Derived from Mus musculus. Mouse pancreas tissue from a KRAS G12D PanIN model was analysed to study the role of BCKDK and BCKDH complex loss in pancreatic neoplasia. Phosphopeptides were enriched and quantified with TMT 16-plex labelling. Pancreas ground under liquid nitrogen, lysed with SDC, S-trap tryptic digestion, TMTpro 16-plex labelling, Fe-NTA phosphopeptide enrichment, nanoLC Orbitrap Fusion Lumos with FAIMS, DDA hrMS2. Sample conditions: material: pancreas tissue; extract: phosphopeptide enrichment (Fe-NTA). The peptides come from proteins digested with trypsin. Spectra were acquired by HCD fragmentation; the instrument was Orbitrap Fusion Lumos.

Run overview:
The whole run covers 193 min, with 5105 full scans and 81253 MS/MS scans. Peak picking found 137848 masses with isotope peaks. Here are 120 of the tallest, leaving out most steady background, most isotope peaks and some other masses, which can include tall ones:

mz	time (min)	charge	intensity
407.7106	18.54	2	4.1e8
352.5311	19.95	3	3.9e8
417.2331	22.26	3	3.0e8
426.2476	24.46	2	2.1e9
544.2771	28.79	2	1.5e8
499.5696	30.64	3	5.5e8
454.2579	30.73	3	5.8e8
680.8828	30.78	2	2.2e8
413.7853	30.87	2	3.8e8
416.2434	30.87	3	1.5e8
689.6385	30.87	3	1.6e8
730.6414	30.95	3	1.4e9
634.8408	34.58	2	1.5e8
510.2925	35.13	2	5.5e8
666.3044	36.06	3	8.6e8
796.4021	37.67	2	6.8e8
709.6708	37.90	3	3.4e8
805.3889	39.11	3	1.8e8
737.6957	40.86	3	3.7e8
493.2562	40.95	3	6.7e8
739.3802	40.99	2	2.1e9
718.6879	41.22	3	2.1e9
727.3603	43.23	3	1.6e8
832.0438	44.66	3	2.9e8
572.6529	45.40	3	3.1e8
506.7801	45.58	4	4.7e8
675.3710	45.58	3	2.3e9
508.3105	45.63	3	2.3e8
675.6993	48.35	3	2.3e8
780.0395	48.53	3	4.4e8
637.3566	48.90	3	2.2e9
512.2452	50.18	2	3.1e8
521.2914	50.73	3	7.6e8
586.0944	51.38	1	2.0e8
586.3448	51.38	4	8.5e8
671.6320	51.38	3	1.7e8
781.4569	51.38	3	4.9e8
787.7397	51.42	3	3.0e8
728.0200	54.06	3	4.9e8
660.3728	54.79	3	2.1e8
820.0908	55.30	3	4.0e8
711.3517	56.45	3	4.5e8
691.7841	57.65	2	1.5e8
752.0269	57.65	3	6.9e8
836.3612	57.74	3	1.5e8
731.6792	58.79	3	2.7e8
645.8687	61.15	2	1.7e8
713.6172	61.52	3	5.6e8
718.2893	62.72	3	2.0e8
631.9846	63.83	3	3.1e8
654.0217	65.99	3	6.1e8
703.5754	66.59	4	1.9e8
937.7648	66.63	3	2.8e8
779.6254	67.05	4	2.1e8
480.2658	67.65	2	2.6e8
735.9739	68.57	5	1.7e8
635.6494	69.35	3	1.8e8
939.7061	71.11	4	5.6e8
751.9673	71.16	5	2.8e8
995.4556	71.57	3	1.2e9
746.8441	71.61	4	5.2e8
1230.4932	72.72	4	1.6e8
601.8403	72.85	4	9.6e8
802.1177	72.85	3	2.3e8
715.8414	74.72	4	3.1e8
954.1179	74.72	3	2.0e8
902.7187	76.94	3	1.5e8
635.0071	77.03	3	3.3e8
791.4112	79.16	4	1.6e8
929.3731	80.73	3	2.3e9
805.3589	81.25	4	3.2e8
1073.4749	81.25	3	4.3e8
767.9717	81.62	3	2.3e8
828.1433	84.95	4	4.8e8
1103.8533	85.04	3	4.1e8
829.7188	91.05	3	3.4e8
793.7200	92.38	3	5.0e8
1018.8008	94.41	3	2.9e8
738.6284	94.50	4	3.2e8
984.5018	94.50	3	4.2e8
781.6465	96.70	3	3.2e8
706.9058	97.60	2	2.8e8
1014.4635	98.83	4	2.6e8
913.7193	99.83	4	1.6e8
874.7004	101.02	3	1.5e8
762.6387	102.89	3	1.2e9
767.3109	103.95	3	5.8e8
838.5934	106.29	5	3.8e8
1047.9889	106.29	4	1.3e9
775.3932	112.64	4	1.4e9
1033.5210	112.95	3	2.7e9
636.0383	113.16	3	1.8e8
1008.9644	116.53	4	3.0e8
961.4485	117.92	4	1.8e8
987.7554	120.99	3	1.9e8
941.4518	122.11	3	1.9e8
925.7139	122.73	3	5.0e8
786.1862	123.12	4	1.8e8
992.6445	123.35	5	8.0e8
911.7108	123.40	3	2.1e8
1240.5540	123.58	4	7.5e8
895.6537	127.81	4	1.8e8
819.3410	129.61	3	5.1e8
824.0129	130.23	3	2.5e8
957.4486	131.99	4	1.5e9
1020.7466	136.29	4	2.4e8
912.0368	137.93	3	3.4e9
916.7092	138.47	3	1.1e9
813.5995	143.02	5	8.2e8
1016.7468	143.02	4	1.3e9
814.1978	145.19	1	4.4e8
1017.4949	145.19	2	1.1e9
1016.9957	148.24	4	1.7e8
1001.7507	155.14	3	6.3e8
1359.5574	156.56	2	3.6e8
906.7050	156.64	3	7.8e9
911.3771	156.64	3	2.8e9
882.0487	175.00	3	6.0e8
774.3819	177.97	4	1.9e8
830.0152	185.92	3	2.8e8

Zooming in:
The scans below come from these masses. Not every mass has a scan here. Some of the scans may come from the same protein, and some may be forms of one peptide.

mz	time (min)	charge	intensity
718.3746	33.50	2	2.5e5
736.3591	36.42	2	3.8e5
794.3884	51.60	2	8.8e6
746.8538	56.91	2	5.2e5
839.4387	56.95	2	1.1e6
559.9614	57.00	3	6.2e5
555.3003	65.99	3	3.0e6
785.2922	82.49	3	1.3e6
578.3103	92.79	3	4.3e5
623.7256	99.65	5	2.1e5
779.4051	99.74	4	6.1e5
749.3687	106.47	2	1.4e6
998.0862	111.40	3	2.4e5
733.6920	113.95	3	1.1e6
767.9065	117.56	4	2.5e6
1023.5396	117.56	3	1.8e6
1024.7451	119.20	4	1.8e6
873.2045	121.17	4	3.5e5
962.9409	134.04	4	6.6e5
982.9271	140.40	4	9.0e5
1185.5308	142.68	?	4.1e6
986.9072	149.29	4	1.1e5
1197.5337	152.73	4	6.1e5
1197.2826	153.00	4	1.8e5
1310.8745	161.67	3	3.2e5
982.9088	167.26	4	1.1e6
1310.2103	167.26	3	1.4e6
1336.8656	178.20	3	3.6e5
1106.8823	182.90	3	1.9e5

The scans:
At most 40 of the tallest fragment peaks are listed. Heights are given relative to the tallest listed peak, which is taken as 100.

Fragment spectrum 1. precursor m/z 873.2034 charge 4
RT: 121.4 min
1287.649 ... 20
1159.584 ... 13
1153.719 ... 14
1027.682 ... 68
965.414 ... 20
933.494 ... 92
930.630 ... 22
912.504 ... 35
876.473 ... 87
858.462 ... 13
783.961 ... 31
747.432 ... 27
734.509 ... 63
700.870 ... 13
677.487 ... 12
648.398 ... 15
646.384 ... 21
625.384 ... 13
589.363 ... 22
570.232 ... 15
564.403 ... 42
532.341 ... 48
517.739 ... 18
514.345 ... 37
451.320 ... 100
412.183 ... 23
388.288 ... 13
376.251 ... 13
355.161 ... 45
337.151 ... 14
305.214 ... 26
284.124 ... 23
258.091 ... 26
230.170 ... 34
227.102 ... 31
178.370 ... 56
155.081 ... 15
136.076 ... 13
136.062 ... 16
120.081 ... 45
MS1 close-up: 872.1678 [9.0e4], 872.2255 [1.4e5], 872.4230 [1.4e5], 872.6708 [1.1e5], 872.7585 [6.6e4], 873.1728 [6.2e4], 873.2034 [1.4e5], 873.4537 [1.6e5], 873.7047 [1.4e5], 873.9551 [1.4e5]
Interpretation: [TMTpro]-AGVGGTEGPEQLPAPC[Carbamidomethyl]PSQTGS[Phospho]PPVGLIK[TMTpro]
Est. probability: 80%
Other candidates: [TMTpro]-AGVGGTEGPEQLPAPC[Carbamidomethyl]PS[Phospho]QTGSPPVGLIK[TMTpro] - 10%; [TMTpro]-AGVGGTEGPEQLPAPC[Carbamidomethyl]PSQT[Phospho]GSPPVGLIK[TMTpro] - 5%
The site of the modification is ambiguous.
Peaks accounted for under the best match: int. GP at 155.081 | int. PE at 227.102 | int. PC[Carbamidomethyl] at 258.091 | int. EGP at 284.124 | intact tag at 305.214 | int. PEQ-H2O at 337.151 | int. PEQ at 355.161 | b1 at 376.251 | int. GPEQ at 412.183 | y1 at 451.320 | y7^2+ at 514.345 | b3 at 532.341 | y2 at 564.403 | int. PC[Carbamidomethyl]PSQ at 570.232 | b4 at 589.363 | b5 at 646.384 | y3 at 677.487 | y4 at 734.509 | b6 at 747.432 | y13-H3PO4^2+ at 783.961 | b7-H2O at 858.462 | b7 at 876.473 | y15-H3PO4^2+ at 912.504 | y6 at 930.630 | b8 at 933.494 | y7 at 1027.682 | y9-H3PO4 at 1153.719 | b10 at 1159.584 | b11 at 1287.649

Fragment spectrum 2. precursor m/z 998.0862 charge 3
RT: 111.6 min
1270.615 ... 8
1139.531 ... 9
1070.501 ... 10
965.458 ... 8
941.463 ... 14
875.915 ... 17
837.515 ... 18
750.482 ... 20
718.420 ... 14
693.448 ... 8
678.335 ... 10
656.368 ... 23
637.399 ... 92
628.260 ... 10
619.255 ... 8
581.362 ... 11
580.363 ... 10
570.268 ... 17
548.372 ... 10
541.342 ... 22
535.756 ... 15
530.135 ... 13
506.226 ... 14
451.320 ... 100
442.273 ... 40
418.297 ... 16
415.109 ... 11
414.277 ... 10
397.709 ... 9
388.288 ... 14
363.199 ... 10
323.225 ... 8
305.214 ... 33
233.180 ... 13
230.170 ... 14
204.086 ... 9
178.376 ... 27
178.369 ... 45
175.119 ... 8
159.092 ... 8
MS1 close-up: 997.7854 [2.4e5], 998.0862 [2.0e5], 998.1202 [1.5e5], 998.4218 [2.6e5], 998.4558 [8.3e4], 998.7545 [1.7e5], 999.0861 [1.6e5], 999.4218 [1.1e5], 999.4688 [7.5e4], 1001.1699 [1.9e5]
Interpretation: [TMTpro]-HVDS[Phospho]SEESLDS[Phospho]DDDC[Carbamidomethyl]SLWK[TMTpro]
Est. probability: 65%
Other candidates: [TMTpro]-HVDS[Phospho]SEES[Phospho]LDSDDDC[Carbamidomethyl]SLWK[TMTpro] - 20%; [TMTpro]-HVDSS[Phospho]EESLDS[Phospho]DDDC[Carbamidomethyl]SLWK[TMTpro] - 5%
The site of the modification is ambiguous.
Peaks accounted for under the best match: imm(W) at 159.092 | intact tag at 305.214 | b4-H3PO4^2+ at 363.199 | a1 at 414.277 | b1 at 442.273 | y1 at 451.320 | b7-H3PO4^2+ at 535.756 | b2 at 541.342 | b8-H2O^2+ at 619.255 | b8^2+ at 628.260 | y2 at 637.399 | b3 at 656.368 | y3 at 750.482 | y4 at 837.515 | b6-H3PO4 at 941.463 | b7-H3PO4 at 1070.501 | b9-H3PO4 at 1270.615

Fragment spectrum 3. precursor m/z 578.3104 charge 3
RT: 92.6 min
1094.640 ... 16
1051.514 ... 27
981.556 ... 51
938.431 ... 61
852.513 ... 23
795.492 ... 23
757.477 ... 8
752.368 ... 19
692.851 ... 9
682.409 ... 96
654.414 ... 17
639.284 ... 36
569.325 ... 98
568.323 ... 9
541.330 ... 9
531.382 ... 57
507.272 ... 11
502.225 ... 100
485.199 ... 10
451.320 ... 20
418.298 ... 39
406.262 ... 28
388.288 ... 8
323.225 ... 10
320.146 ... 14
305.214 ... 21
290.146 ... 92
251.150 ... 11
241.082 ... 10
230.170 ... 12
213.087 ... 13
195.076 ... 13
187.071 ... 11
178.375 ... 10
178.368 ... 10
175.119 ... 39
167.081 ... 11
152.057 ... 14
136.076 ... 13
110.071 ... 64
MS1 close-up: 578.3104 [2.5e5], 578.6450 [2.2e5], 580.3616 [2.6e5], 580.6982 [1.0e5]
Interpretation: [TMTpro]-TYIIGELHPDDR
Est. probability: 99%
Other candidates: none
Peaks accounted for: imm(H) at 110.071 | imm(Y) at 136.076 | y1 at 175.119 | int. GE at 187.071 | int. PD at 213.087 | int. LH at 251.150 | y2 at 290.146 | intact tag at 305.214 | y5^2+ at 320.146 | b1 at 406.262 | y4-NH3 at 485.199 | y4 at 502.225 | a2 at 541.330 | b2 at 569.325 | y5 at 639.284 | a3 at 654.414 | b3 at 682.409 | y6 at 752.368 | b4 at 795.492 | b5 at 852.513 | y8 at 938.431 | b6 at 981.556 | y9 at 1051.514 | b7 at 1094.640

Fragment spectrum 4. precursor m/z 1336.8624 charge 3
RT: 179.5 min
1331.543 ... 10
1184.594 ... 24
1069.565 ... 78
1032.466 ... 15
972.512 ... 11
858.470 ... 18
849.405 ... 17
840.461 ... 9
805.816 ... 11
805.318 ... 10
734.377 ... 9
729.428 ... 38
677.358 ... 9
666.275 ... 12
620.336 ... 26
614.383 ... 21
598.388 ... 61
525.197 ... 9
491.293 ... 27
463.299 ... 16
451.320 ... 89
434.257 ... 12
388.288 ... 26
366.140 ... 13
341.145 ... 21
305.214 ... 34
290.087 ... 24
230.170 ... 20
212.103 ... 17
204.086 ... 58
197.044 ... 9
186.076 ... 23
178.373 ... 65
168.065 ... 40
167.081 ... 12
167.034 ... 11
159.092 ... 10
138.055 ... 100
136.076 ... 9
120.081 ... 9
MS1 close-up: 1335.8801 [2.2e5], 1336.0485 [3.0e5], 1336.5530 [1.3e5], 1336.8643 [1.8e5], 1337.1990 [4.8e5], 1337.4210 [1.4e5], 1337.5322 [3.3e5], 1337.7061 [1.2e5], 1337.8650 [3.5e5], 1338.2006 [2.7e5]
Interpretation: [TMTpro]-WEGGDS[Phospho]NS[Phospho]DDYDLESDMSNGWDPNEMFK[TMTpro]
Est. probability: 20%
Other candidates: [TMTpro]-WEGGDS[Phospho]NSDDYDLESDMS[Phospho]NGWDPNEMFK[TMTpro] - 15%; [TMTpro]-WEGGDS[Phospho]NSDDYDLES[Phospho]DMSNGWDPNEMFK[TMTpro] - 15%; [TMTpro]-WEGGDS[Phospho]NSDDY[Phospho]DLESDMSNGWDPNEMFK[TMTpro] - 10%; another sequence or form - 40%
The site of the modification is ambiguous.
Peaks accounted for under the best match: imm(F) at 120.081 | imm(Y) at 136.076 | imm(W) at 159.092 | int. PN at 212.103 | intact tag at 305.214 | int. PNE at 341.145 | y1 at 451.320 | a1 at 463.299 | b1 at 491.293 | y2 at 598.388 | b2 at 620.336 | b3 at 677.358 | y3 at 729.428 | b4 at 734.377 | y4-H2O at 840.461 | b5 at 849.405 | y4 at 858.470 | y5 at 972.512 | b7-H3PO4 at 1032.466 | y6 at 1069.565 | y7 at 1184.594

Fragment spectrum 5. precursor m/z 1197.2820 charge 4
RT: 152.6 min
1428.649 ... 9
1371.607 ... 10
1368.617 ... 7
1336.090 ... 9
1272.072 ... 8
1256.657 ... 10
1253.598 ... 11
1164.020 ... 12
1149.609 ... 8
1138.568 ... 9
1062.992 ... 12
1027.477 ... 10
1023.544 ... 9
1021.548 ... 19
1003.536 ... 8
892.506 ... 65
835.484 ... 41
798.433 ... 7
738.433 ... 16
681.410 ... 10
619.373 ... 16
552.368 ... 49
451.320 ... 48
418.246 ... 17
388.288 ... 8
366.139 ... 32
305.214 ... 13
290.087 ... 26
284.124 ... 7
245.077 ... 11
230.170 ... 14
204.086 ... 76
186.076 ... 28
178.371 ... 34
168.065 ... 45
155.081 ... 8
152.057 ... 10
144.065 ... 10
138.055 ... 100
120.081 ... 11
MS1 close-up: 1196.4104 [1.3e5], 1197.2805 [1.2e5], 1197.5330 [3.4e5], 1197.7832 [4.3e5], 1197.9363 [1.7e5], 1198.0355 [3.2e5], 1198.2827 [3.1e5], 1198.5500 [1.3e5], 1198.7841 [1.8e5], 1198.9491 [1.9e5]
Interpretation: [TMTpro]-SLNFQEDDDTS[Phospho]RETFASDTNEALAS[Phospho]LDEAQEGPGETK[TMTpro]
Est. probability: 15%
Other candidates: [TMTpro]-SLNFQEDDDTSRETFAS[Phospho]DTNEALAS[Phospho]LDEAQEGPGETK[TMTpro] - 10%; [TMTpro]-SLNFQEDDDTS[Phospho]RETFAS[Phospho]DTNEALASLDEAQEGPGETK[TMTpro] - 10%; [TMTpro]-SLNFQEDDDTSRET[Phospho]FASDTNEALAS[Phospho]LDEAQEGPGETK[TMTpro] - 5%; another sequence or form - 60%
The site of the modification is ambiguous.
Peaks accounted for under the best match: imm(F) at 120.081 | int. GP at 155.081 | int. ED at 245.077 | int. EGP at 284.124 | intact tag at 305.214 | y5^2+ at 418.246 | y1 at 451.320 | y2 at 552.368 | b3 at 619.373 | y3 at 681.410 | y4 at 738.433 | y5 at 835.484 | y6 at 892.506 | y7-H2O at 1003.536 | y7 at 1021.548 | b6 at 1023.544 | b7 at 1138.568 | y8 at 1149.609 | b8 at 1253.598 | b9 at 1368.617

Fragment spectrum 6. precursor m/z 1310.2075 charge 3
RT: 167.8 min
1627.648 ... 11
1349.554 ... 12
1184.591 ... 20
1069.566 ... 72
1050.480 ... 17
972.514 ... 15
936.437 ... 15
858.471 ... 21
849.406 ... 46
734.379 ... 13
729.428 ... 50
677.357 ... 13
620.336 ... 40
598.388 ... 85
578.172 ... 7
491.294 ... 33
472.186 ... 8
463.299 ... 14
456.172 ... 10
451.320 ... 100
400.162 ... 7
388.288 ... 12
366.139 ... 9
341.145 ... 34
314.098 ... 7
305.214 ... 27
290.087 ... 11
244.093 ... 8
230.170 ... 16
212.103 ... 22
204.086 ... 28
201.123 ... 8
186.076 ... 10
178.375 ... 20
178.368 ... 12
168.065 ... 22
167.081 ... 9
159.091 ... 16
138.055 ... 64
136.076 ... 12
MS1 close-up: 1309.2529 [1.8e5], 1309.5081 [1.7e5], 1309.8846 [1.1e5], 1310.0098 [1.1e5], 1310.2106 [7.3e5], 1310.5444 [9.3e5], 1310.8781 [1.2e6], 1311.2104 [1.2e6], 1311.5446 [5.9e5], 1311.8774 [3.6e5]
Interpretation: [TMTpro]-WEGGDSNS[Phospho]DDYDLESDMSNGWDPNEMFK[TMTpro]
Est. probability: 95%
Other candidates: none
Peaks accounted for: imm(Y) at 136.076 | imm(W) at 159.091 | int. PN at 212.103 | int. NE at 244.093 | intact tag at 305.214 | int. PNE at 341.145 | y1 at 451.320 | int. DPNE at 456.172 | a1 at 463.299 | int. PNEM at 472.186 | b1 at 491.294 | y2 at 598.388 | b2 at 620.336 | b3 at 677.357 | y3 at 729.428 | b4 at 734.379 | b5 at 849.406 | y4 at 858.471 | b6 at 936.437 | y5 at 972.514 | b7 at 1050.480 | y6 at 1069.566 | y7 at 1184.591 | b10-H3PO4 at 1349.554 | b12-H3PO4 at 1627.648

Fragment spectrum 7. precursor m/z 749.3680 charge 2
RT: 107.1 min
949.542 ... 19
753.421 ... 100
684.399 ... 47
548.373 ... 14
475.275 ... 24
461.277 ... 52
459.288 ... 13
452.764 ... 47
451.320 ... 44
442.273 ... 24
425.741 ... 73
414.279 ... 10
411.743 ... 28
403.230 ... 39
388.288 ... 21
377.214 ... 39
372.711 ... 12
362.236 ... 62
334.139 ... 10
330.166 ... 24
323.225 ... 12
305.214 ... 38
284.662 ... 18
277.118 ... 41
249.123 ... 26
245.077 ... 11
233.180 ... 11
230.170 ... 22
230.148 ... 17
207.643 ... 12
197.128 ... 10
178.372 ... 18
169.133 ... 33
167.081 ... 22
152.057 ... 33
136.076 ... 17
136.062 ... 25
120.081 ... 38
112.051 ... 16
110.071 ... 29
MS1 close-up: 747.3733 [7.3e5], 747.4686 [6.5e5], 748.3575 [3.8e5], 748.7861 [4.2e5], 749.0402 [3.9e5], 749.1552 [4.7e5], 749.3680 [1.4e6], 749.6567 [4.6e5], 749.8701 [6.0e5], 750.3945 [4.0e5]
Interpretation: [TMTpro]-GPPQS[Phospho]PVFEGV
Est. probability: 99%
Other candidates: none
Peaks accounted for: imm(F) at 120.081 | intact tag at 305.214 | int. FEG at 334.139 | b1 at 362.236 | b2 at 459.288 | b4 at 684.399 | b5-H3PO4 at 753.421 | b7-H3PO4 at 949.542

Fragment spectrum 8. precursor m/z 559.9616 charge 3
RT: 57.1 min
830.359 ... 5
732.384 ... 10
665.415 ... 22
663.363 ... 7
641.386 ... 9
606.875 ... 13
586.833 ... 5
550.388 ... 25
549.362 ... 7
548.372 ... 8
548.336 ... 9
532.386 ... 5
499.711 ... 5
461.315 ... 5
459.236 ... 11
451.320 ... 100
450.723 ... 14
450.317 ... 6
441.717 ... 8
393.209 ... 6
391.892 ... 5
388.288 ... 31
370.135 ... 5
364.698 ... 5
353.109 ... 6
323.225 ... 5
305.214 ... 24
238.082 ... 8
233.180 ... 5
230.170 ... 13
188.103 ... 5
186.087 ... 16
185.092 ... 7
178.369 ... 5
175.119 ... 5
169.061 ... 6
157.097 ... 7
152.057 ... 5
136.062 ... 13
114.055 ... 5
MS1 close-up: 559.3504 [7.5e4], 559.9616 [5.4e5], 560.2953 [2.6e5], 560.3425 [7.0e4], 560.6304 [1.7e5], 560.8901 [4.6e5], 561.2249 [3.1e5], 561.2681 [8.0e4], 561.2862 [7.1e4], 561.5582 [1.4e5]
Interpretation: [Acetyl]-AGQS[Phospho]DK[TMTpro]DVK[TMTpro]
Est. probability: 99%
Other candidates: none
Peaks accounted for: b1 at 114.055 | intact tag at 305.214 | y1 at 451.320 | y4^2+ at 549.362 | y2 at 550.388 | y5^2+ at 606.875 | y6-H3PO4^2+ at 641.386 | int. DK[TMTpro]D at 663.363 | y3 at 665.415 | int. S[Phospho]DK[TMTpro]D at 830.359

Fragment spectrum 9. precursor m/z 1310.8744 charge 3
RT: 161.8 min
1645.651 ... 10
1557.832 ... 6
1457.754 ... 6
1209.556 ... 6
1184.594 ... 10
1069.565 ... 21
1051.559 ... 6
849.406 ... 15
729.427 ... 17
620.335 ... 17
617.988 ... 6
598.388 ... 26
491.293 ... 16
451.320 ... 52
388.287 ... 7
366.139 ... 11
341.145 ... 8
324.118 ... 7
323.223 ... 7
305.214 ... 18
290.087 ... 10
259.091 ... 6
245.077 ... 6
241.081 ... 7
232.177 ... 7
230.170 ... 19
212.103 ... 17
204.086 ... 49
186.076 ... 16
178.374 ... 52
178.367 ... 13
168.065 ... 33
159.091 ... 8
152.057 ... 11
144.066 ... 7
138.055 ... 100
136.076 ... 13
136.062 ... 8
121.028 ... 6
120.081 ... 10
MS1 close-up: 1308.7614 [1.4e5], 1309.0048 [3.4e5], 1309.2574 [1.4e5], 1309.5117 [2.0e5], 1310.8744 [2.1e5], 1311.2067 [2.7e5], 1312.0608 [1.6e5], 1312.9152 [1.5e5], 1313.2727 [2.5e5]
Interpretation: [TMTpro]-WEGGDSNSDDYDLESDMS[Phospho]NGWDPNEMFK[TMTpro] at M+2
Est. probability: 30%
Other candidates: [TMTpro]-WEGGDSNSDDYDLES[Phospho]DMSNGWDPNEMFK[TMTpro] at M+2 - 30%; [TMTpro]-WEGGDSNSDDYDLES[Phospho]DMSN[Deamidated]GWDPNEMFK[TMTpro] at M+1 - 15%; [TMTpro]-WEGGDS[Phospho]NSDDYDLESDMSNGWDPNEMFK[TMTpro] at M+2 - 10%; another sequence or form - 15%
Peaks accounted for under the best match: imm(F) at 120.081 | imm(Y) at 136.076 | imm(W) at 159.091 | intact tag at 305.214 | int. PNE at 341.145 | y1 at 451.320 | b1 at 491.293 | y2 at 598.388 | b2 at 620.335 | y3 at 729.427 | b5 at 849.406 | y6-H2O at 1051.559 | y6 at 1069.565 | y7 at 1184.594 | b12 at 1645.651

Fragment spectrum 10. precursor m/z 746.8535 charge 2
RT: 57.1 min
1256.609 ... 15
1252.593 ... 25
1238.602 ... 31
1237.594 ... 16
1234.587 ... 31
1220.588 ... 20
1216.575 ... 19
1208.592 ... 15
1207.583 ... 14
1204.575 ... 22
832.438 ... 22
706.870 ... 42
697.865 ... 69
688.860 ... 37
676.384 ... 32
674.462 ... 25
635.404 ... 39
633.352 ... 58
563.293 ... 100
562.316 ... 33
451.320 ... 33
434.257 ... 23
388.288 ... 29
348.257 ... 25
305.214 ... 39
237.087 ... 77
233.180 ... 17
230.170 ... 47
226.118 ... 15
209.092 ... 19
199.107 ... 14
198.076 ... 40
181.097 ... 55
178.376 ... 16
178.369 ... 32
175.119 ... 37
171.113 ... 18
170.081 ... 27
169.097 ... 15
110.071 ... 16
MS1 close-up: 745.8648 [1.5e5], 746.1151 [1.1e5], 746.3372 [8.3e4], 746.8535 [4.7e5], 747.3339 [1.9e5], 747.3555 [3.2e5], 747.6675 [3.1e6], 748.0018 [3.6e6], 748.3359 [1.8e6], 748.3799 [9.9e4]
Interpretation: [TMTpro]-EIESS[Phospho]PQYR
Est. probability: 50%
Other candidates: [TMTpro]-EIES[Phospho]SPQYR - 10%; another sequence or form - 40%
The site of the modification is ambiguous.
Peaks accounted for under the best match: y1 at 175.119 | intact tag at 305.214 | b1 at 434.257 | y4 at 563.293 | b3 at 676.384 | precursor-H3PO4^2+ at 697.865 | b5-H3PO4 at 832.438 | b8-H3PO4 at 1220.588

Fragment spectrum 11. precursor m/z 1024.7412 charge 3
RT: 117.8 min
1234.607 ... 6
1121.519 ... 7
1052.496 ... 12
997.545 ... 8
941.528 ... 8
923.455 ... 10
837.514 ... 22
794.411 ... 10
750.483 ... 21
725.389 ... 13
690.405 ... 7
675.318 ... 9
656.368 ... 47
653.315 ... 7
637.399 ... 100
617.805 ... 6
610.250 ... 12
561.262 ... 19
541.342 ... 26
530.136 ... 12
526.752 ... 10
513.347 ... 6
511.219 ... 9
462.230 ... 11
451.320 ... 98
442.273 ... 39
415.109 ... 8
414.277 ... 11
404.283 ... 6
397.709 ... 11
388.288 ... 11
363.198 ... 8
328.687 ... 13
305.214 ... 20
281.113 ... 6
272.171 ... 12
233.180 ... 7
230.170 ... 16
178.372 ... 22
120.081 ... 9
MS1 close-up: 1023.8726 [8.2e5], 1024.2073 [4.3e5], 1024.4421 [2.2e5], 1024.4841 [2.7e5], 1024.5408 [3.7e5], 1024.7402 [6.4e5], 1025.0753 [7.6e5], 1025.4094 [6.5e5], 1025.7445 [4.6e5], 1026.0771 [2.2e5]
Interpretation: [TMTpro]-HVDS[Phospho]S[Phospho]EESLDS[Phospho]DDDC[Carbamidomethyl]SLWK[TMTpro]
Est. probability: 45%
Other candidates: [TMTpro]-HVDS[Phospho]S[Phospho]EES[Phospho]LDSDDDC[Carbamidomethyl]SLWK[TMTpro] - 45%
The site of the modification is ambiguous.
Peaks accounted for under the best match: intact tag at 305.214 | b3^2+ at 328.687 | b4-H3PO4^2+ at 363.198 | a1 at 414.277 | b1 at 442.273 | y1 at 451.320 | b6-H3PO4^2+ at 511.219 | a2 at 513.347 | b2 at 541.342 | y2 at 637.399 | b3 at 656.368 | b4-H3PO4 at 725.389 | y3 at 750.483 | y4 at 837.514 | y5 at 997.545

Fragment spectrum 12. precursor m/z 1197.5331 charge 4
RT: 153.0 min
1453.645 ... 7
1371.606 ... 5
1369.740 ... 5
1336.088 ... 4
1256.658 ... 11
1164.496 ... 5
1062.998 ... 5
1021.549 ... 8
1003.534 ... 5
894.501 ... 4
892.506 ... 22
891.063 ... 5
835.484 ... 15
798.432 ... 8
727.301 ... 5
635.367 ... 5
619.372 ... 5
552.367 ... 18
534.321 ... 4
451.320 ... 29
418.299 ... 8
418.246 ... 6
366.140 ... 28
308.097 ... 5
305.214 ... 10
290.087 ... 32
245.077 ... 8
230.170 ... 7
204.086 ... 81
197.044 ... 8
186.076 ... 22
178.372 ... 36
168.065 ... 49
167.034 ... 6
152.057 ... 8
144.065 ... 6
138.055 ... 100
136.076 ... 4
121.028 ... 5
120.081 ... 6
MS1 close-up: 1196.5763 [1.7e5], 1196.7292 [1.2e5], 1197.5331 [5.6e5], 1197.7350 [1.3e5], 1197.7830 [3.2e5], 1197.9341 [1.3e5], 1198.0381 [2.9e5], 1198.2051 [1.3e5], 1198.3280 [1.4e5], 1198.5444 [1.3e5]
Interpretation: [TMTpro]-SLNFQEDDDTS[Phospho]RETFASDTNEALAS[Phospho]LDEAQEGPGETK[TMTpro] at M+1
Est. probability: 10%
Other candidates: [TMTpro]-SLNFQEDDDTSRETFAS[Phospho]DTNEALAS[Phospho]LDEAQEGPGETK[TMTpro] at M+1 - 10%; [TMTpro]-SLNFQEDDDT[Phospho]SRETFASDTNEALAS[Phospho]LDEAQEGPGETK[TMTpro] at M+1 - 5%; [TMTpro]-SLNFQEDDDTS[Phospho]RETFAS[Phospho]DTNEALASLDEAQEGPGETK[TMTpro] at M+1 - 5%; another sequence or form - 70%
The site of the modification is ambiguous.
Peaks accounted for under the best match: imm(F) at 120.081 | intact tag at 305.214 | y5^2+ at 418.246 | y1 at 451.320 | y2 at 552.367 | b3 at 619.372 | y5 at 835.484 | y6 at 892.506 | b5 at 894.501 | y7-H2O at 1003.534 | y7 at 1021.549 | b17^2+ at 1164.496

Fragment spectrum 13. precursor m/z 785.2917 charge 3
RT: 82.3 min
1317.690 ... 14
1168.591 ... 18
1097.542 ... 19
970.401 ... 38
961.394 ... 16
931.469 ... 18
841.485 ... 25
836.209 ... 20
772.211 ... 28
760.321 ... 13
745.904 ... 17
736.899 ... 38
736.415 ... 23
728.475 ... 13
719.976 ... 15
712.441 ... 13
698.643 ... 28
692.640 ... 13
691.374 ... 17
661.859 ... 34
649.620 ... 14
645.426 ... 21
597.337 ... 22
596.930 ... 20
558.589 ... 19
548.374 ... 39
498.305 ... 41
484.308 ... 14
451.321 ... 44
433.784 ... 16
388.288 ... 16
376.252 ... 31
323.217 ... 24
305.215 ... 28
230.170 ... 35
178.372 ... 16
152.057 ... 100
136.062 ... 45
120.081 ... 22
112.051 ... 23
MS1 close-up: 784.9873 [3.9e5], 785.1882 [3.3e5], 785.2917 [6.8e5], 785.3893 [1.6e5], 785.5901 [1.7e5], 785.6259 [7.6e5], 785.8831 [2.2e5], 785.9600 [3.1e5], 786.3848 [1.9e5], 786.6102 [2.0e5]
Interpretation: unassigned

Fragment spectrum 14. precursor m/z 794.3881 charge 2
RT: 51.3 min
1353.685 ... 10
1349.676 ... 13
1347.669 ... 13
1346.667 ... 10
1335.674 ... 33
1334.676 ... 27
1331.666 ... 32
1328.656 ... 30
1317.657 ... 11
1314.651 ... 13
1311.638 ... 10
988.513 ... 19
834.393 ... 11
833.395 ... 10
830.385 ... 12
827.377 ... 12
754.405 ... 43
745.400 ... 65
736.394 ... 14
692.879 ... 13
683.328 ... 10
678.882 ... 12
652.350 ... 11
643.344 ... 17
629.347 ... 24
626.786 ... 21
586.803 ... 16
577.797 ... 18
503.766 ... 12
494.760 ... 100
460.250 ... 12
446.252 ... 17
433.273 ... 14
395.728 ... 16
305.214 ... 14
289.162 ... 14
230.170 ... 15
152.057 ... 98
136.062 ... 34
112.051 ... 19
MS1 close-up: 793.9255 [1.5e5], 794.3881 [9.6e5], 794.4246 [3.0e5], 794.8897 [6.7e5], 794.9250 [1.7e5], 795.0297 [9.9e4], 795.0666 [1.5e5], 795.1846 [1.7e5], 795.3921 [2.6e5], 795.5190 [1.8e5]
Interpretation: [TMTpro]-QGSGRES[Phospho]PSLVS
Est. probability: 95%
Other candidates: [TMTpro]-QGSGRESPS[Phospho]LVS - 5%
The site of the modification is ambiguous.
Peaks accounted for under the best match: intact tag at 305.214 | b1 at 433.273 | b6^2+ at 460.250 | b7-H3PO4^2+ at 494.760 | b9-H3PO4^2+ at 586.803 | b9-H2O^2+ at 626.786 | b10-H3PO4^2+ at 643.344 | b10-H2O^2+ at 683.328 | b11-H3PO4^2+ at 692.879 | precursor-H3PO4^2+ at 745.400 | b7-H3PO4 at 988.513

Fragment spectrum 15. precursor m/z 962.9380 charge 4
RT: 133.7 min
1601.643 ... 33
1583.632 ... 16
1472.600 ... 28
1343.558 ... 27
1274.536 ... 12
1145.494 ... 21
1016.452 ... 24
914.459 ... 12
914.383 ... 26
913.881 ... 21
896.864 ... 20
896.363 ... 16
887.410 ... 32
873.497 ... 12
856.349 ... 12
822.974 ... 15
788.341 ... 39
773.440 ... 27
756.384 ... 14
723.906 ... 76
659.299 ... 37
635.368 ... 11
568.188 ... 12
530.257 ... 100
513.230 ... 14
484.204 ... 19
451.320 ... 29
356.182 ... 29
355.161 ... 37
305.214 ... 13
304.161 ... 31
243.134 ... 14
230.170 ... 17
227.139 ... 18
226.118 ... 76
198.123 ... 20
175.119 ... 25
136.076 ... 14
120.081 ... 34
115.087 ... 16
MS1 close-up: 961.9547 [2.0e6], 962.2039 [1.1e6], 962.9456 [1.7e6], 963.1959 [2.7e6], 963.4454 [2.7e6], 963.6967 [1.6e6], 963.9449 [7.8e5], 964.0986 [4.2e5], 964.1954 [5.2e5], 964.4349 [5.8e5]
Interpretation: [Acetyl]-ALEAGDMEEGQLS[Phospho]DSDSDMTVVPSDRPLQMAK[TMTpro]
Est. probability: 20%
Other candidates: [Acetyl]-ALEAGDMEEGQLSDS[Phospho]DSDMTVVPSDRPLQMAK[TMTpro] - 20%; [Acetyl]-ALEAGDMEEGQLSDSDS[Phospho]DMTVVPSDRPLQMAK[TMTpro] - 20%; another sequence or form - 40%
The site of the modification is ambiguous.
Peaks accounted for under the best match: b2 at 227.139 | intact tag at 305.214 | b3 at 356.182 | y1 at 451.320 | y10^2+ at 723.906 | y11^2+ at 773.440 | y12^2+ at 822.974 | y13^2+ at 873.497

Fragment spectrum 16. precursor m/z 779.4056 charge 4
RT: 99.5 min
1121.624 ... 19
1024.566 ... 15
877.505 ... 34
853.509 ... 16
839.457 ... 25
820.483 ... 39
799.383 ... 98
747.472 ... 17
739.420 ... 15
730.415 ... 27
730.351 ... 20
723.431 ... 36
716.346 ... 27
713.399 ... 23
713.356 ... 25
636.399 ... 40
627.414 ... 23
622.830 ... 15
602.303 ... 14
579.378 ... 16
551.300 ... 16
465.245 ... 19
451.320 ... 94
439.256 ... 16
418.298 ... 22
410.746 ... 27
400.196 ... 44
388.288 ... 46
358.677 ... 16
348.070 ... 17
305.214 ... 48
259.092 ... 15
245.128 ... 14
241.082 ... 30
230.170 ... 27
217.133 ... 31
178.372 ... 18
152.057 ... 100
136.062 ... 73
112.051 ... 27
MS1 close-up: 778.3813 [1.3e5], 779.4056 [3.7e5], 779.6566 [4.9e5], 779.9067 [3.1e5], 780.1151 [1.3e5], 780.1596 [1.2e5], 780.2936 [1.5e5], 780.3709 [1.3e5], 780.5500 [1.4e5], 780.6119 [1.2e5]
Interpretation: [TMTpro]-C[Carbamidomethyl]HNT[Phospho]PPK[TMTpro]PEPFPFGPSGQK[TMTpro]
Est. probability: 99%
Other candidates: none
Peaks accounted for: int. PF-CO at 217.133 | int. PF at 245.128 | intact tag at 305.214 | b3^2+ at 358.677 | b4-H3PO4^2+ at 400.196 | y5^2+ at 410.746 | y6^2+ at 439.256 | y1 at 451.320 | b1 at 465.245 | y2 at 579.378 | b2 at 602.303 | int. PPK[TMTpro] at 627.414 | y3 at 636.399 | b7-H3PO4^2+ at 713.399 | b3 at 716.346 | y4 at 723.431 | b4-H3PO4 at 799.383 | y5 at 820.483 | int. PPK[TMTpro]PE at 853.509 | y6 at 877.505 | y7 at 1024.566 | y8 at 1121.624

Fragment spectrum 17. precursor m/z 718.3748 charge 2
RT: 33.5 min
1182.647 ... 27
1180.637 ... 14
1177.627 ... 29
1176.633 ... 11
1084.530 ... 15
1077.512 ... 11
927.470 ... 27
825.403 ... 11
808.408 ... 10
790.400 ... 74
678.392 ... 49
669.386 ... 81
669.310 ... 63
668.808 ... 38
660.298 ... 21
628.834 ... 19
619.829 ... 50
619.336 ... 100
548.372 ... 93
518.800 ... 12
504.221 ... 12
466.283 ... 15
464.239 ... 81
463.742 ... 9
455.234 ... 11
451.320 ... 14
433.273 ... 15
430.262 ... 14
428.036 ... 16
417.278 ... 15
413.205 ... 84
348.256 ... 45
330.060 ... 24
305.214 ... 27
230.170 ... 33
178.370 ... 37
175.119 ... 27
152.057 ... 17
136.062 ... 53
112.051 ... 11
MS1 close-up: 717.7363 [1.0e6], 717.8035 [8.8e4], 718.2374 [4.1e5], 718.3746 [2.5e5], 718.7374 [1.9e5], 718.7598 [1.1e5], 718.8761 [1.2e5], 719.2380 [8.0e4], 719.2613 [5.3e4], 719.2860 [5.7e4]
Interpretation: [TMTpro]-GNSSGT[Phospho]PK[TMTpro]
Est. probability: 40%
Other candidates: [TMTpro]-GNS[Phospho]SGTPK[TMTpro] - 25%; [TMTpro]-GNSS[Phospho]GTPK[TMTpro] - 25%
The site of the modification is ambiguous.
Peaks accounted for under the best match: intact tag at 305.214 | y1 at 451.320 | y2 at 548.372 | precursor-H3PO4^2+ at 669.386 | b6-H3PO4 at 790.400

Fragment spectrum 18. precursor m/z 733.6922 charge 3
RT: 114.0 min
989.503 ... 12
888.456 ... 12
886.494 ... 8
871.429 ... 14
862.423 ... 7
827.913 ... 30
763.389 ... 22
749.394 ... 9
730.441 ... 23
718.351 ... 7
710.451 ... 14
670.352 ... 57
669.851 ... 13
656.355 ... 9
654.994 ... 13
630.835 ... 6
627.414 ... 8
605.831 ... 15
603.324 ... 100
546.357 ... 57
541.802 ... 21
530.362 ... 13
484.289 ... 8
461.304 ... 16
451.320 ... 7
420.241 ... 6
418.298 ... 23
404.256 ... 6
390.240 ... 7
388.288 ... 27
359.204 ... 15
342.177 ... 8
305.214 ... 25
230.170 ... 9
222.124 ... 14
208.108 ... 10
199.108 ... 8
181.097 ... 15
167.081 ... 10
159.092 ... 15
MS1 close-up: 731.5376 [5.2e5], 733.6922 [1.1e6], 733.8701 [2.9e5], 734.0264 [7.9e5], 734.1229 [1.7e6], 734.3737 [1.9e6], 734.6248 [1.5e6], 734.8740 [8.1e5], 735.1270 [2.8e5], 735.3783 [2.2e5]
Interpretation: [TMTpro]-LQPSSS[Phospho]PETGLDPFPSR
Est. probability: 75%
Other candidates: [TMTpro]-LQPSS[Phospho]SPETGLDPFPSR - 25%
The site of the modification is ambiguous.
Peaks accounted for under the best match: intact tag at 305.214 | y3-NH3 at 342.177 | y3 at 359.204 | b1 at 418.298 | b2 at 546.357 | y5 at 603.324 | y6 at 718.351 | b4 at 730.441 | y8-NH3 at 871.429 | b6-H3PO4 at 886.494 | y8 at 888.456 | y9 at 989.503

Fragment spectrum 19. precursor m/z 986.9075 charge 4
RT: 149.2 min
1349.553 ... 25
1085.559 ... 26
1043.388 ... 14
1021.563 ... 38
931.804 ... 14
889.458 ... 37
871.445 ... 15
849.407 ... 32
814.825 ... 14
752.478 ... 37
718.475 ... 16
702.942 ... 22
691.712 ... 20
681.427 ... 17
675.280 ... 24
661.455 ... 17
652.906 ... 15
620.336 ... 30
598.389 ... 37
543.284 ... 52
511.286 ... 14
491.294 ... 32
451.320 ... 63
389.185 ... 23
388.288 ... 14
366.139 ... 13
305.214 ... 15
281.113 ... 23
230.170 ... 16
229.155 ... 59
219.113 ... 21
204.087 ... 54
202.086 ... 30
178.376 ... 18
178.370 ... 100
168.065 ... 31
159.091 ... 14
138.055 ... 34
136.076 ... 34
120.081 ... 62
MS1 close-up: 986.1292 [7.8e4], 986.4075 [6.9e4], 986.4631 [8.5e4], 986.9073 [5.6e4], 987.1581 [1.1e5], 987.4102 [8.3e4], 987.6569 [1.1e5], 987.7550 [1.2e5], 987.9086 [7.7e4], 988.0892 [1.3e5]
Compared with scan 6, the neutral mass is about 16.00 Da heavier. The peaks in common include scan 6's b1, b2, b5, y1 and y2. Shifted by that mass: that scan's y6 to 1085.559.
Interpretation: [TMTpro]-WEGGDS[Phospho]NSDDYDLESDMSNGWDPNEM[Oxidation]FK[TMTpro]
Est. probability: 60%
Other candidates: [TMTpro]-WEGGDSNS[Phospho]DDYDLESDMSNGWDPNEM[Oxidation]FK[TMTpro] - 30%; another sequence or form - 10%
The site of the modification is ambiguous.
Peaks accounted for under the best match: imm(F) at 120.081 | imm(Y) at 136.076 | imm(W) at 159.091 | intact tag at 305.214 | y1 at 451.320 | b1 at 491.294 | y6-CH4SO^2+ at 511.286 | y6^2+ at 543.284 | y2 at 598.389 | b2 at 620.336 | y3-CH4SO at 681.427 | b5 at 849.407 | y6-CH4SO at 1021.563 | y6 at 1085.559 | b10-H3PO4 at 1349.553

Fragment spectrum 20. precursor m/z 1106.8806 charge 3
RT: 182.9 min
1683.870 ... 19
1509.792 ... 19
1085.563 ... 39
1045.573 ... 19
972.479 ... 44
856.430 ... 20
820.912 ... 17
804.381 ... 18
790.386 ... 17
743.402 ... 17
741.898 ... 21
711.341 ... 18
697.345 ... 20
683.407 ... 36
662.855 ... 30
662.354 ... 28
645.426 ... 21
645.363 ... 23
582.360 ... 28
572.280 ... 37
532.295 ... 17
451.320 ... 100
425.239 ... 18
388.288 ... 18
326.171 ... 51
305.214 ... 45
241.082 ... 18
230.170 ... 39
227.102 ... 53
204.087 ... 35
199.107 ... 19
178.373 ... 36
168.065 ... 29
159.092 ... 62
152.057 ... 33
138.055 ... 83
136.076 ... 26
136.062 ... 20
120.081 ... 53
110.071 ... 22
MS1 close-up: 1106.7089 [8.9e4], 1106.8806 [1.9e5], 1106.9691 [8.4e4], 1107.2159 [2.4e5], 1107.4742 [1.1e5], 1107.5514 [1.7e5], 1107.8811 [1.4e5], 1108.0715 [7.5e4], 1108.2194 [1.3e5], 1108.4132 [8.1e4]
Interpretation: [TMTpro]-RDSFIGT[Phospho]PYWMAPEVVLC[Carbamidomethyl]ETMK[TMTpro]
Est. probability: 85%
Other candidates: another sequence or form - 15%
Peaks accounted for: imm(F) at 120.081 | imm(Y) at 136.076 | imm(W) at 159.092 | int. PE-CO at 199.107 | int. PE at 227.102 | intact tag at 305.214 | int. PEV at 326.171 | int. PEVV at 425.239 | y1 at 451.320 | b7-H3PO4^2+ at 532.295 | b7-H2O^2+ at 572.280 | y2 at 582.360 | b3-H2O at 645.363 | b9-H3PO4^2+ at 662.354 | b9-H3PO4^2+ 13C at 662.855 | y3 at 683.407 | b9^2+ at 711.341 | b10^2+ at 804.381 | b11-H3PO4^2+ at 820.912 | y5 at 972.479 | y6 at 1085.563 | y10 at 1509.792

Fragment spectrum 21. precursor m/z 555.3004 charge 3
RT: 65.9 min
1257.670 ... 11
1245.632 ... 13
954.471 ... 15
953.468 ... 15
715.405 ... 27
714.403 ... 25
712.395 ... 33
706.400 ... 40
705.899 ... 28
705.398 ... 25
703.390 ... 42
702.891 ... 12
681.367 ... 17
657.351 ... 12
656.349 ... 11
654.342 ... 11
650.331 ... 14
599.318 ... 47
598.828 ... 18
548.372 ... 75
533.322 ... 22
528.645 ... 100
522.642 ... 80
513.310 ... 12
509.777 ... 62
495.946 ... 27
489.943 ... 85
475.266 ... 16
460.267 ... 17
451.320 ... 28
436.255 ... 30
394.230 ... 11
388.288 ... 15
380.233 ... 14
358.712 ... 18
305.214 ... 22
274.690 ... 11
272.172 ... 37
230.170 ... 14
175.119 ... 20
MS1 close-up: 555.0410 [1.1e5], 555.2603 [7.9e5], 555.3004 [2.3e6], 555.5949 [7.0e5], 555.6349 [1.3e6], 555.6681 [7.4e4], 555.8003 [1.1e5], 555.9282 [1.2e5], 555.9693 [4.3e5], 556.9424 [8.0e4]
Interpretation: [TMTpro]-MYPPRS[Phospho]PK[TMTpro]
Est. probability: 99%
Other candidates: none
Peaks accounted for: y2^2+ at 274.690 | intact tag at 305.214 | b1 at 436.255 | y1 at 451.320 | b5^2+ at 475.266 | b6-H3PO4^2+ at 509.777 | precursor-H3PO4^3+ at 522.642 | y2 at 548.372 | b2 at 599.318

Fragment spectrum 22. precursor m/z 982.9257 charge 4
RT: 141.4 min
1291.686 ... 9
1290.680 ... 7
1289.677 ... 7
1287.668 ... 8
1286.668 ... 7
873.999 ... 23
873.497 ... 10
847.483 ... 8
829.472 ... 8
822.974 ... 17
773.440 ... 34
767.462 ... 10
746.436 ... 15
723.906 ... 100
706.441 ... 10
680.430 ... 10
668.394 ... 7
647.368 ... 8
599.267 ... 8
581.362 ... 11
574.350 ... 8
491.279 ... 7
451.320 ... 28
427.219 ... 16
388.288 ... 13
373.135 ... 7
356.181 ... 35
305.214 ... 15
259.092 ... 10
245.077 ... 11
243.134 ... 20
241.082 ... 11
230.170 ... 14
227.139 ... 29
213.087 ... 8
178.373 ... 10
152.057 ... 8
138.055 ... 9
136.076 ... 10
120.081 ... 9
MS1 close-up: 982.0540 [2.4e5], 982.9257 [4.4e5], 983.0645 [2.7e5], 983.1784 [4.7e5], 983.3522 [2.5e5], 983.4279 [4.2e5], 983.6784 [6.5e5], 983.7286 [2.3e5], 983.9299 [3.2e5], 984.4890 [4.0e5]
Interpretation: [Acetyl]-ALEAGDMEEGQLS[Phospho]DS[Phospho]DSDMTVVPSDRPLQMAK[TMTpro]
Est. probability: 30%
Other candidates: [Acetyl]-ALEAGDMEEGQLS[Phospho]DSDS[Phospho]DMTVVPSDRPLQMAK[TMTpro] - 30%; [Acetyl]-ALEAGDMEEGQLSDS[Phospho]DS[Phospho]DMTVVPSDRPLQMAK[TMTpro] - 30%
The site of the modification is ambiguous.
Peaks accounted for under the best match: b2 at 227.139 | int. EE-H2O at 241.082 | int. LE at 243.134 | int. EE at 259.092 | intact tag at 305.214 | b3 at 356.181 | int. EAGD at 373.135 | b4 at 427.219 | y1 at 451.320 | y7^2+ at 574.350 | b6 at 599.267 | y10^2+ at 723.906 | y11^2+ at 773.440 | y12^2+ at 822.974 | y13^2+ at 873.497

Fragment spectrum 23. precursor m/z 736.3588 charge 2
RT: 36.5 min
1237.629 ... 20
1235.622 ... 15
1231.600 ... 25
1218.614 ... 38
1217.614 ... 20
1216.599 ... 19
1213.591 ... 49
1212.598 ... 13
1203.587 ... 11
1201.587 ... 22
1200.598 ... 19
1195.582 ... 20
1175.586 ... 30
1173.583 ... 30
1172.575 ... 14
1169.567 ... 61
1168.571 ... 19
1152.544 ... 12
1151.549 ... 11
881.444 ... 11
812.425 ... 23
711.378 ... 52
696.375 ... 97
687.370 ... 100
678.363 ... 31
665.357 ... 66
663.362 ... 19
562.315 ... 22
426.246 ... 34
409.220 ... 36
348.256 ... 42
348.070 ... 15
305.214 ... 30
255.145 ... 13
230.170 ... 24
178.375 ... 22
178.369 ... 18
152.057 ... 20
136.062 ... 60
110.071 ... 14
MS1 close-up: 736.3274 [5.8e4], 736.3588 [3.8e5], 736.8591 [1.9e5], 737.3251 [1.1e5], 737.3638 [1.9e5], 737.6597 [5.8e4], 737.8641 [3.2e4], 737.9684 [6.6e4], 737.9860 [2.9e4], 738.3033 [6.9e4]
Interpretation: [TMTpro]-STS[Phospho]TPTSPGPR
Est. probability: 65%
Other candidates: [TMTpro]-S[Phospho]TSTPTSPGPR - 10%; [TMTpro]-ST[Phospho]STPTSPGPR - 10%
The site of the modification is ambiguous.
Peaks accounted for under the best match: y2-NH3 at 255.145 | intact tag at 305.214 | y4-NH3 at 409.220 | y4 at 426.246 | b3-H3PO4 at 562.315 | b4-H3PO4 at 663.362 | precursor-H3PO4^2+ at 687.370 | y7 at 711.378 | y8 at 812.425 | y9-H3PO4 at 881.444

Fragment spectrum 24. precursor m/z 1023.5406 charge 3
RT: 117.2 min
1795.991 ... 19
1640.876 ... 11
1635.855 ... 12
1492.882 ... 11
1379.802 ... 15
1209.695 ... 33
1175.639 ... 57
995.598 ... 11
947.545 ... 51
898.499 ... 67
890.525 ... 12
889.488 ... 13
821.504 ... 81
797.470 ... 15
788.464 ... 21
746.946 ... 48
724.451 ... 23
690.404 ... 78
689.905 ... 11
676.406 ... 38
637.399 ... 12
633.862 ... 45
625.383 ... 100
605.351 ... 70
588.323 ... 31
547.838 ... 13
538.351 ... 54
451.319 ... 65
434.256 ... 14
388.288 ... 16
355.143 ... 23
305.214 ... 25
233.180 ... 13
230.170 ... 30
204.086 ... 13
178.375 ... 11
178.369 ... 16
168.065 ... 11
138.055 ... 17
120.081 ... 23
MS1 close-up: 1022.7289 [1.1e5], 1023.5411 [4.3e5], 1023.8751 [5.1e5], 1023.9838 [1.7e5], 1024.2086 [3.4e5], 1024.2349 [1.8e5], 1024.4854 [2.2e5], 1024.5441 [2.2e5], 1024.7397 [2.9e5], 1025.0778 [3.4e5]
Interpretation: [TMTpro]-EK[TMTpro]EVDGLLTSDPMGS[Phospho]PVSSK[TMTpro]
Est. probability: 99%
Other candidates: none
Peaks accounted for: intact tag at 305.214 | b1 at 434.256 | y1 at 451.319 | y2 at 538.351 | b4^2+ at 547.838 | y9-H3PO4^2+ at 588.323 | b5^2+ at 605.351 | y3 at 625.383 | b6^2+ at 633.862 | b7^2+ at 690.404 | y4 at 724.451 | b8^2+ at 746.946 | b9-H2O^2+ at 788.464 | b9^2+ at 797.470 | y5 at 821.504 | b11-H2O^2+ at 889.488 | y6-H3PO4 at 890.525 | b11^2+ at 898.499 | y7-H3PO4 at 947.545 | b3 at 995.598 | y9-H3PO4 at 1175.639 | b5 at 1209.695 | b7 at 1379.802 | b8 at 1492.882 | b11 at 1795.991

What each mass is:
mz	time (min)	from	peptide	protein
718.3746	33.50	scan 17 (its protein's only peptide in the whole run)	[TMTpro]-GNSSGT[Phospho]PK[TMTpro] (site uncertain)	Map3k11 (rests on one peptide)
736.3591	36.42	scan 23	[TMTpro]-STS[Phospho]TPTSPGPR (site uncertain)	Atxn2l
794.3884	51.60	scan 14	[TMTpro]-QGSGRES[Phospho]PSLVS (site uncertain)	Atxn2l
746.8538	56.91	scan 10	[TMTpro]-EIESS[Phospho]PQYR (only a guess)	Atxn2l, if the peptide is right
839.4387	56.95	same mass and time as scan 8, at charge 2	[Acetyl]-AGQS[Phospho]DK[TMTpro]DVK[TMTpro]	Cyb5a
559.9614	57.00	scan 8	[Acetyl]-AGQS[Phospho]DK[TMTpro]DVK[TMTpro]	Cyb5a
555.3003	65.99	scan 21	[TMTpro]-MYPPRS[Phospho]PK[TMTpro]	Atxn2l
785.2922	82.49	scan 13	no label	-
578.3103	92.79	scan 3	[TMTpro]-TYIIGELHPDDR	Cyb5a
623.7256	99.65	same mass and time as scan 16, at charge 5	[TMTpro]-C[Carbamidomethyl]HNT[Phospho]PPK[TMTpro]PEPFPFGPSGQK[TMTpro]	Phax
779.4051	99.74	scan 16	[TMTpro]-C[Carbamidomethyl]HNT[Phospho]PPK[TMTpro]PEPFPFGPSGQK[TMTpro]	Phax
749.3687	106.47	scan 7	[TMTpro]-GPPQS[Phospho]PVFEGV	Atxn2l
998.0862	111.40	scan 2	[TMTpro]-HVDS[Phospho]SEESLDS[Phospho]DDDC[Carbamidomethyl]SLWK[TMTpro] (site uncertain)	Phax
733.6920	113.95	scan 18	[TMTpro]-LQPSSS[Phospho]PETGLDPFPSR (site uncertain)	Atxn2l
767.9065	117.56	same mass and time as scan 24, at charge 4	[TMTpro]-EK[TMTpro]EVDGLLTSDPMGS[Phospho]PVSSK[TMTpro]	Atxn2l
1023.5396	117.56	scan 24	[TMTpro]-EK[TMTpro]EVDGLLTSDPMGS[Phospho]PVSSK[TMTpro]	Atxn2l
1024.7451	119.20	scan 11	[TMTpro]-HVDS[Phospho]S[Phospho]EESLDS[Phospho]DDDC[Carbamidomethyl]SLWK[TMTpro] (site uncertain)	Phax
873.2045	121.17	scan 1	[TMTpro]-AGVGGTEGPEQLPAPC[Carbamidomethyl]PSQTGS[Phospho]PPVGLIK[TMTpro] (site uncertain)	Atxn2l
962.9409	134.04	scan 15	[Acetyl]-ALEAGDMEEGQLS[Phospho]DSDSDMTVVPSDRPLQMAK[TMTpro] (only a guess)	Phax, if the peptide is right
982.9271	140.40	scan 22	[Acetyl]-ALEAGDMEEGQLS[Phospho]DS[Phospho]DSDMTVVPSDRPLQMAK[TMTpro] (site uncertain)	Phax
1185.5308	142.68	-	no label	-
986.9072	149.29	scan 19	[TMTpro]-WEGGDS[Phospho]NSDDYDLESDMSNGWDPNEM[Oxidation]FK[TMTpro] (site uncertain)	Atxn2l
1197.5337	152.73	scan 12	[TMTpro]-SLNFQEDDDTS[Phospho]RETFASDTNEALAS[Phospho]LDEAQEGPGETK[TMTpro] at M+1 (only a guess)	Phax, if the peptide is right
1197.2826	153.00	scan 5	[TMTpro]-SLNFQEDDDTS[Phospho]RETFASDTNEALAS[Phospho]LDEAQEGPGETK[TMTpro] (only a guess)	Phax, if the peptide is right
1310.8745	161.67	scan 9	[TMTpro]-WEGGDSNSDDYDLESDMS[Phospho]NGWDPNEMFK[TMTpro] at M+2 (modification uncertain)	Atxn2l
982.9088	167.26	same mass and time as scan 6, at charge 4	[TMTpro]-WEGGDSNS[Phospho]DDYDLESDMSNGWDPNEMFK[TMTpro]	Atxn2l
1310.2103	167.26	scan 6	[TMTpro]-WEGGDSNS[Phospho]DDYDLESDMSNGWDPNEMFK[TMTpro]	Atxn2l
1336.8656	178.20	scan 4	[TMTpro]-WEGGDS[Phospho]NS[Phospho]DDYDLESDMSNGWDPNEMFK[TMTpro] (only a guess)	Atxn2l, if the peptide is right
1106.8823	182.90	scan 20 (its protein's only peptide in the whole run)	[TMTpro]-RDSFIGT[Phospho]PYWMAPEVVLC[Carbamidomethyl]ETMK[TMTpro]	Stk10 (rests on one peptide)

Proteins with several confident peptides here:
- Scans 1, 6, 7, 9, 14, 18, 19, 21, 23 and 24: 8 peptides of Ataxin-2-like protein (Atxn2l, Q7TQH0). These scans cover residues 105-115, 229-256, 331-342, 448-455, 557-573, 583-602, 616-644 and 681-691 of its 1049 residues. Scans 4 and 10 may belong here too.
- Scans 2, 11, 16 and 22: 3 peptides of Phosphorylated adapter RNA export protein (Phax, Q9JJT9). These scans cover residues 2-33, 53-71 and 77-95 of its 385 residues. Scans 5, 12 and 15 may belong here too.
- Scans 3 and 8: 2 peptides of Cytochrome b5 (Cyb5a, P56395). These scans cover residues 2-10 and 78-89 of its 134 residues.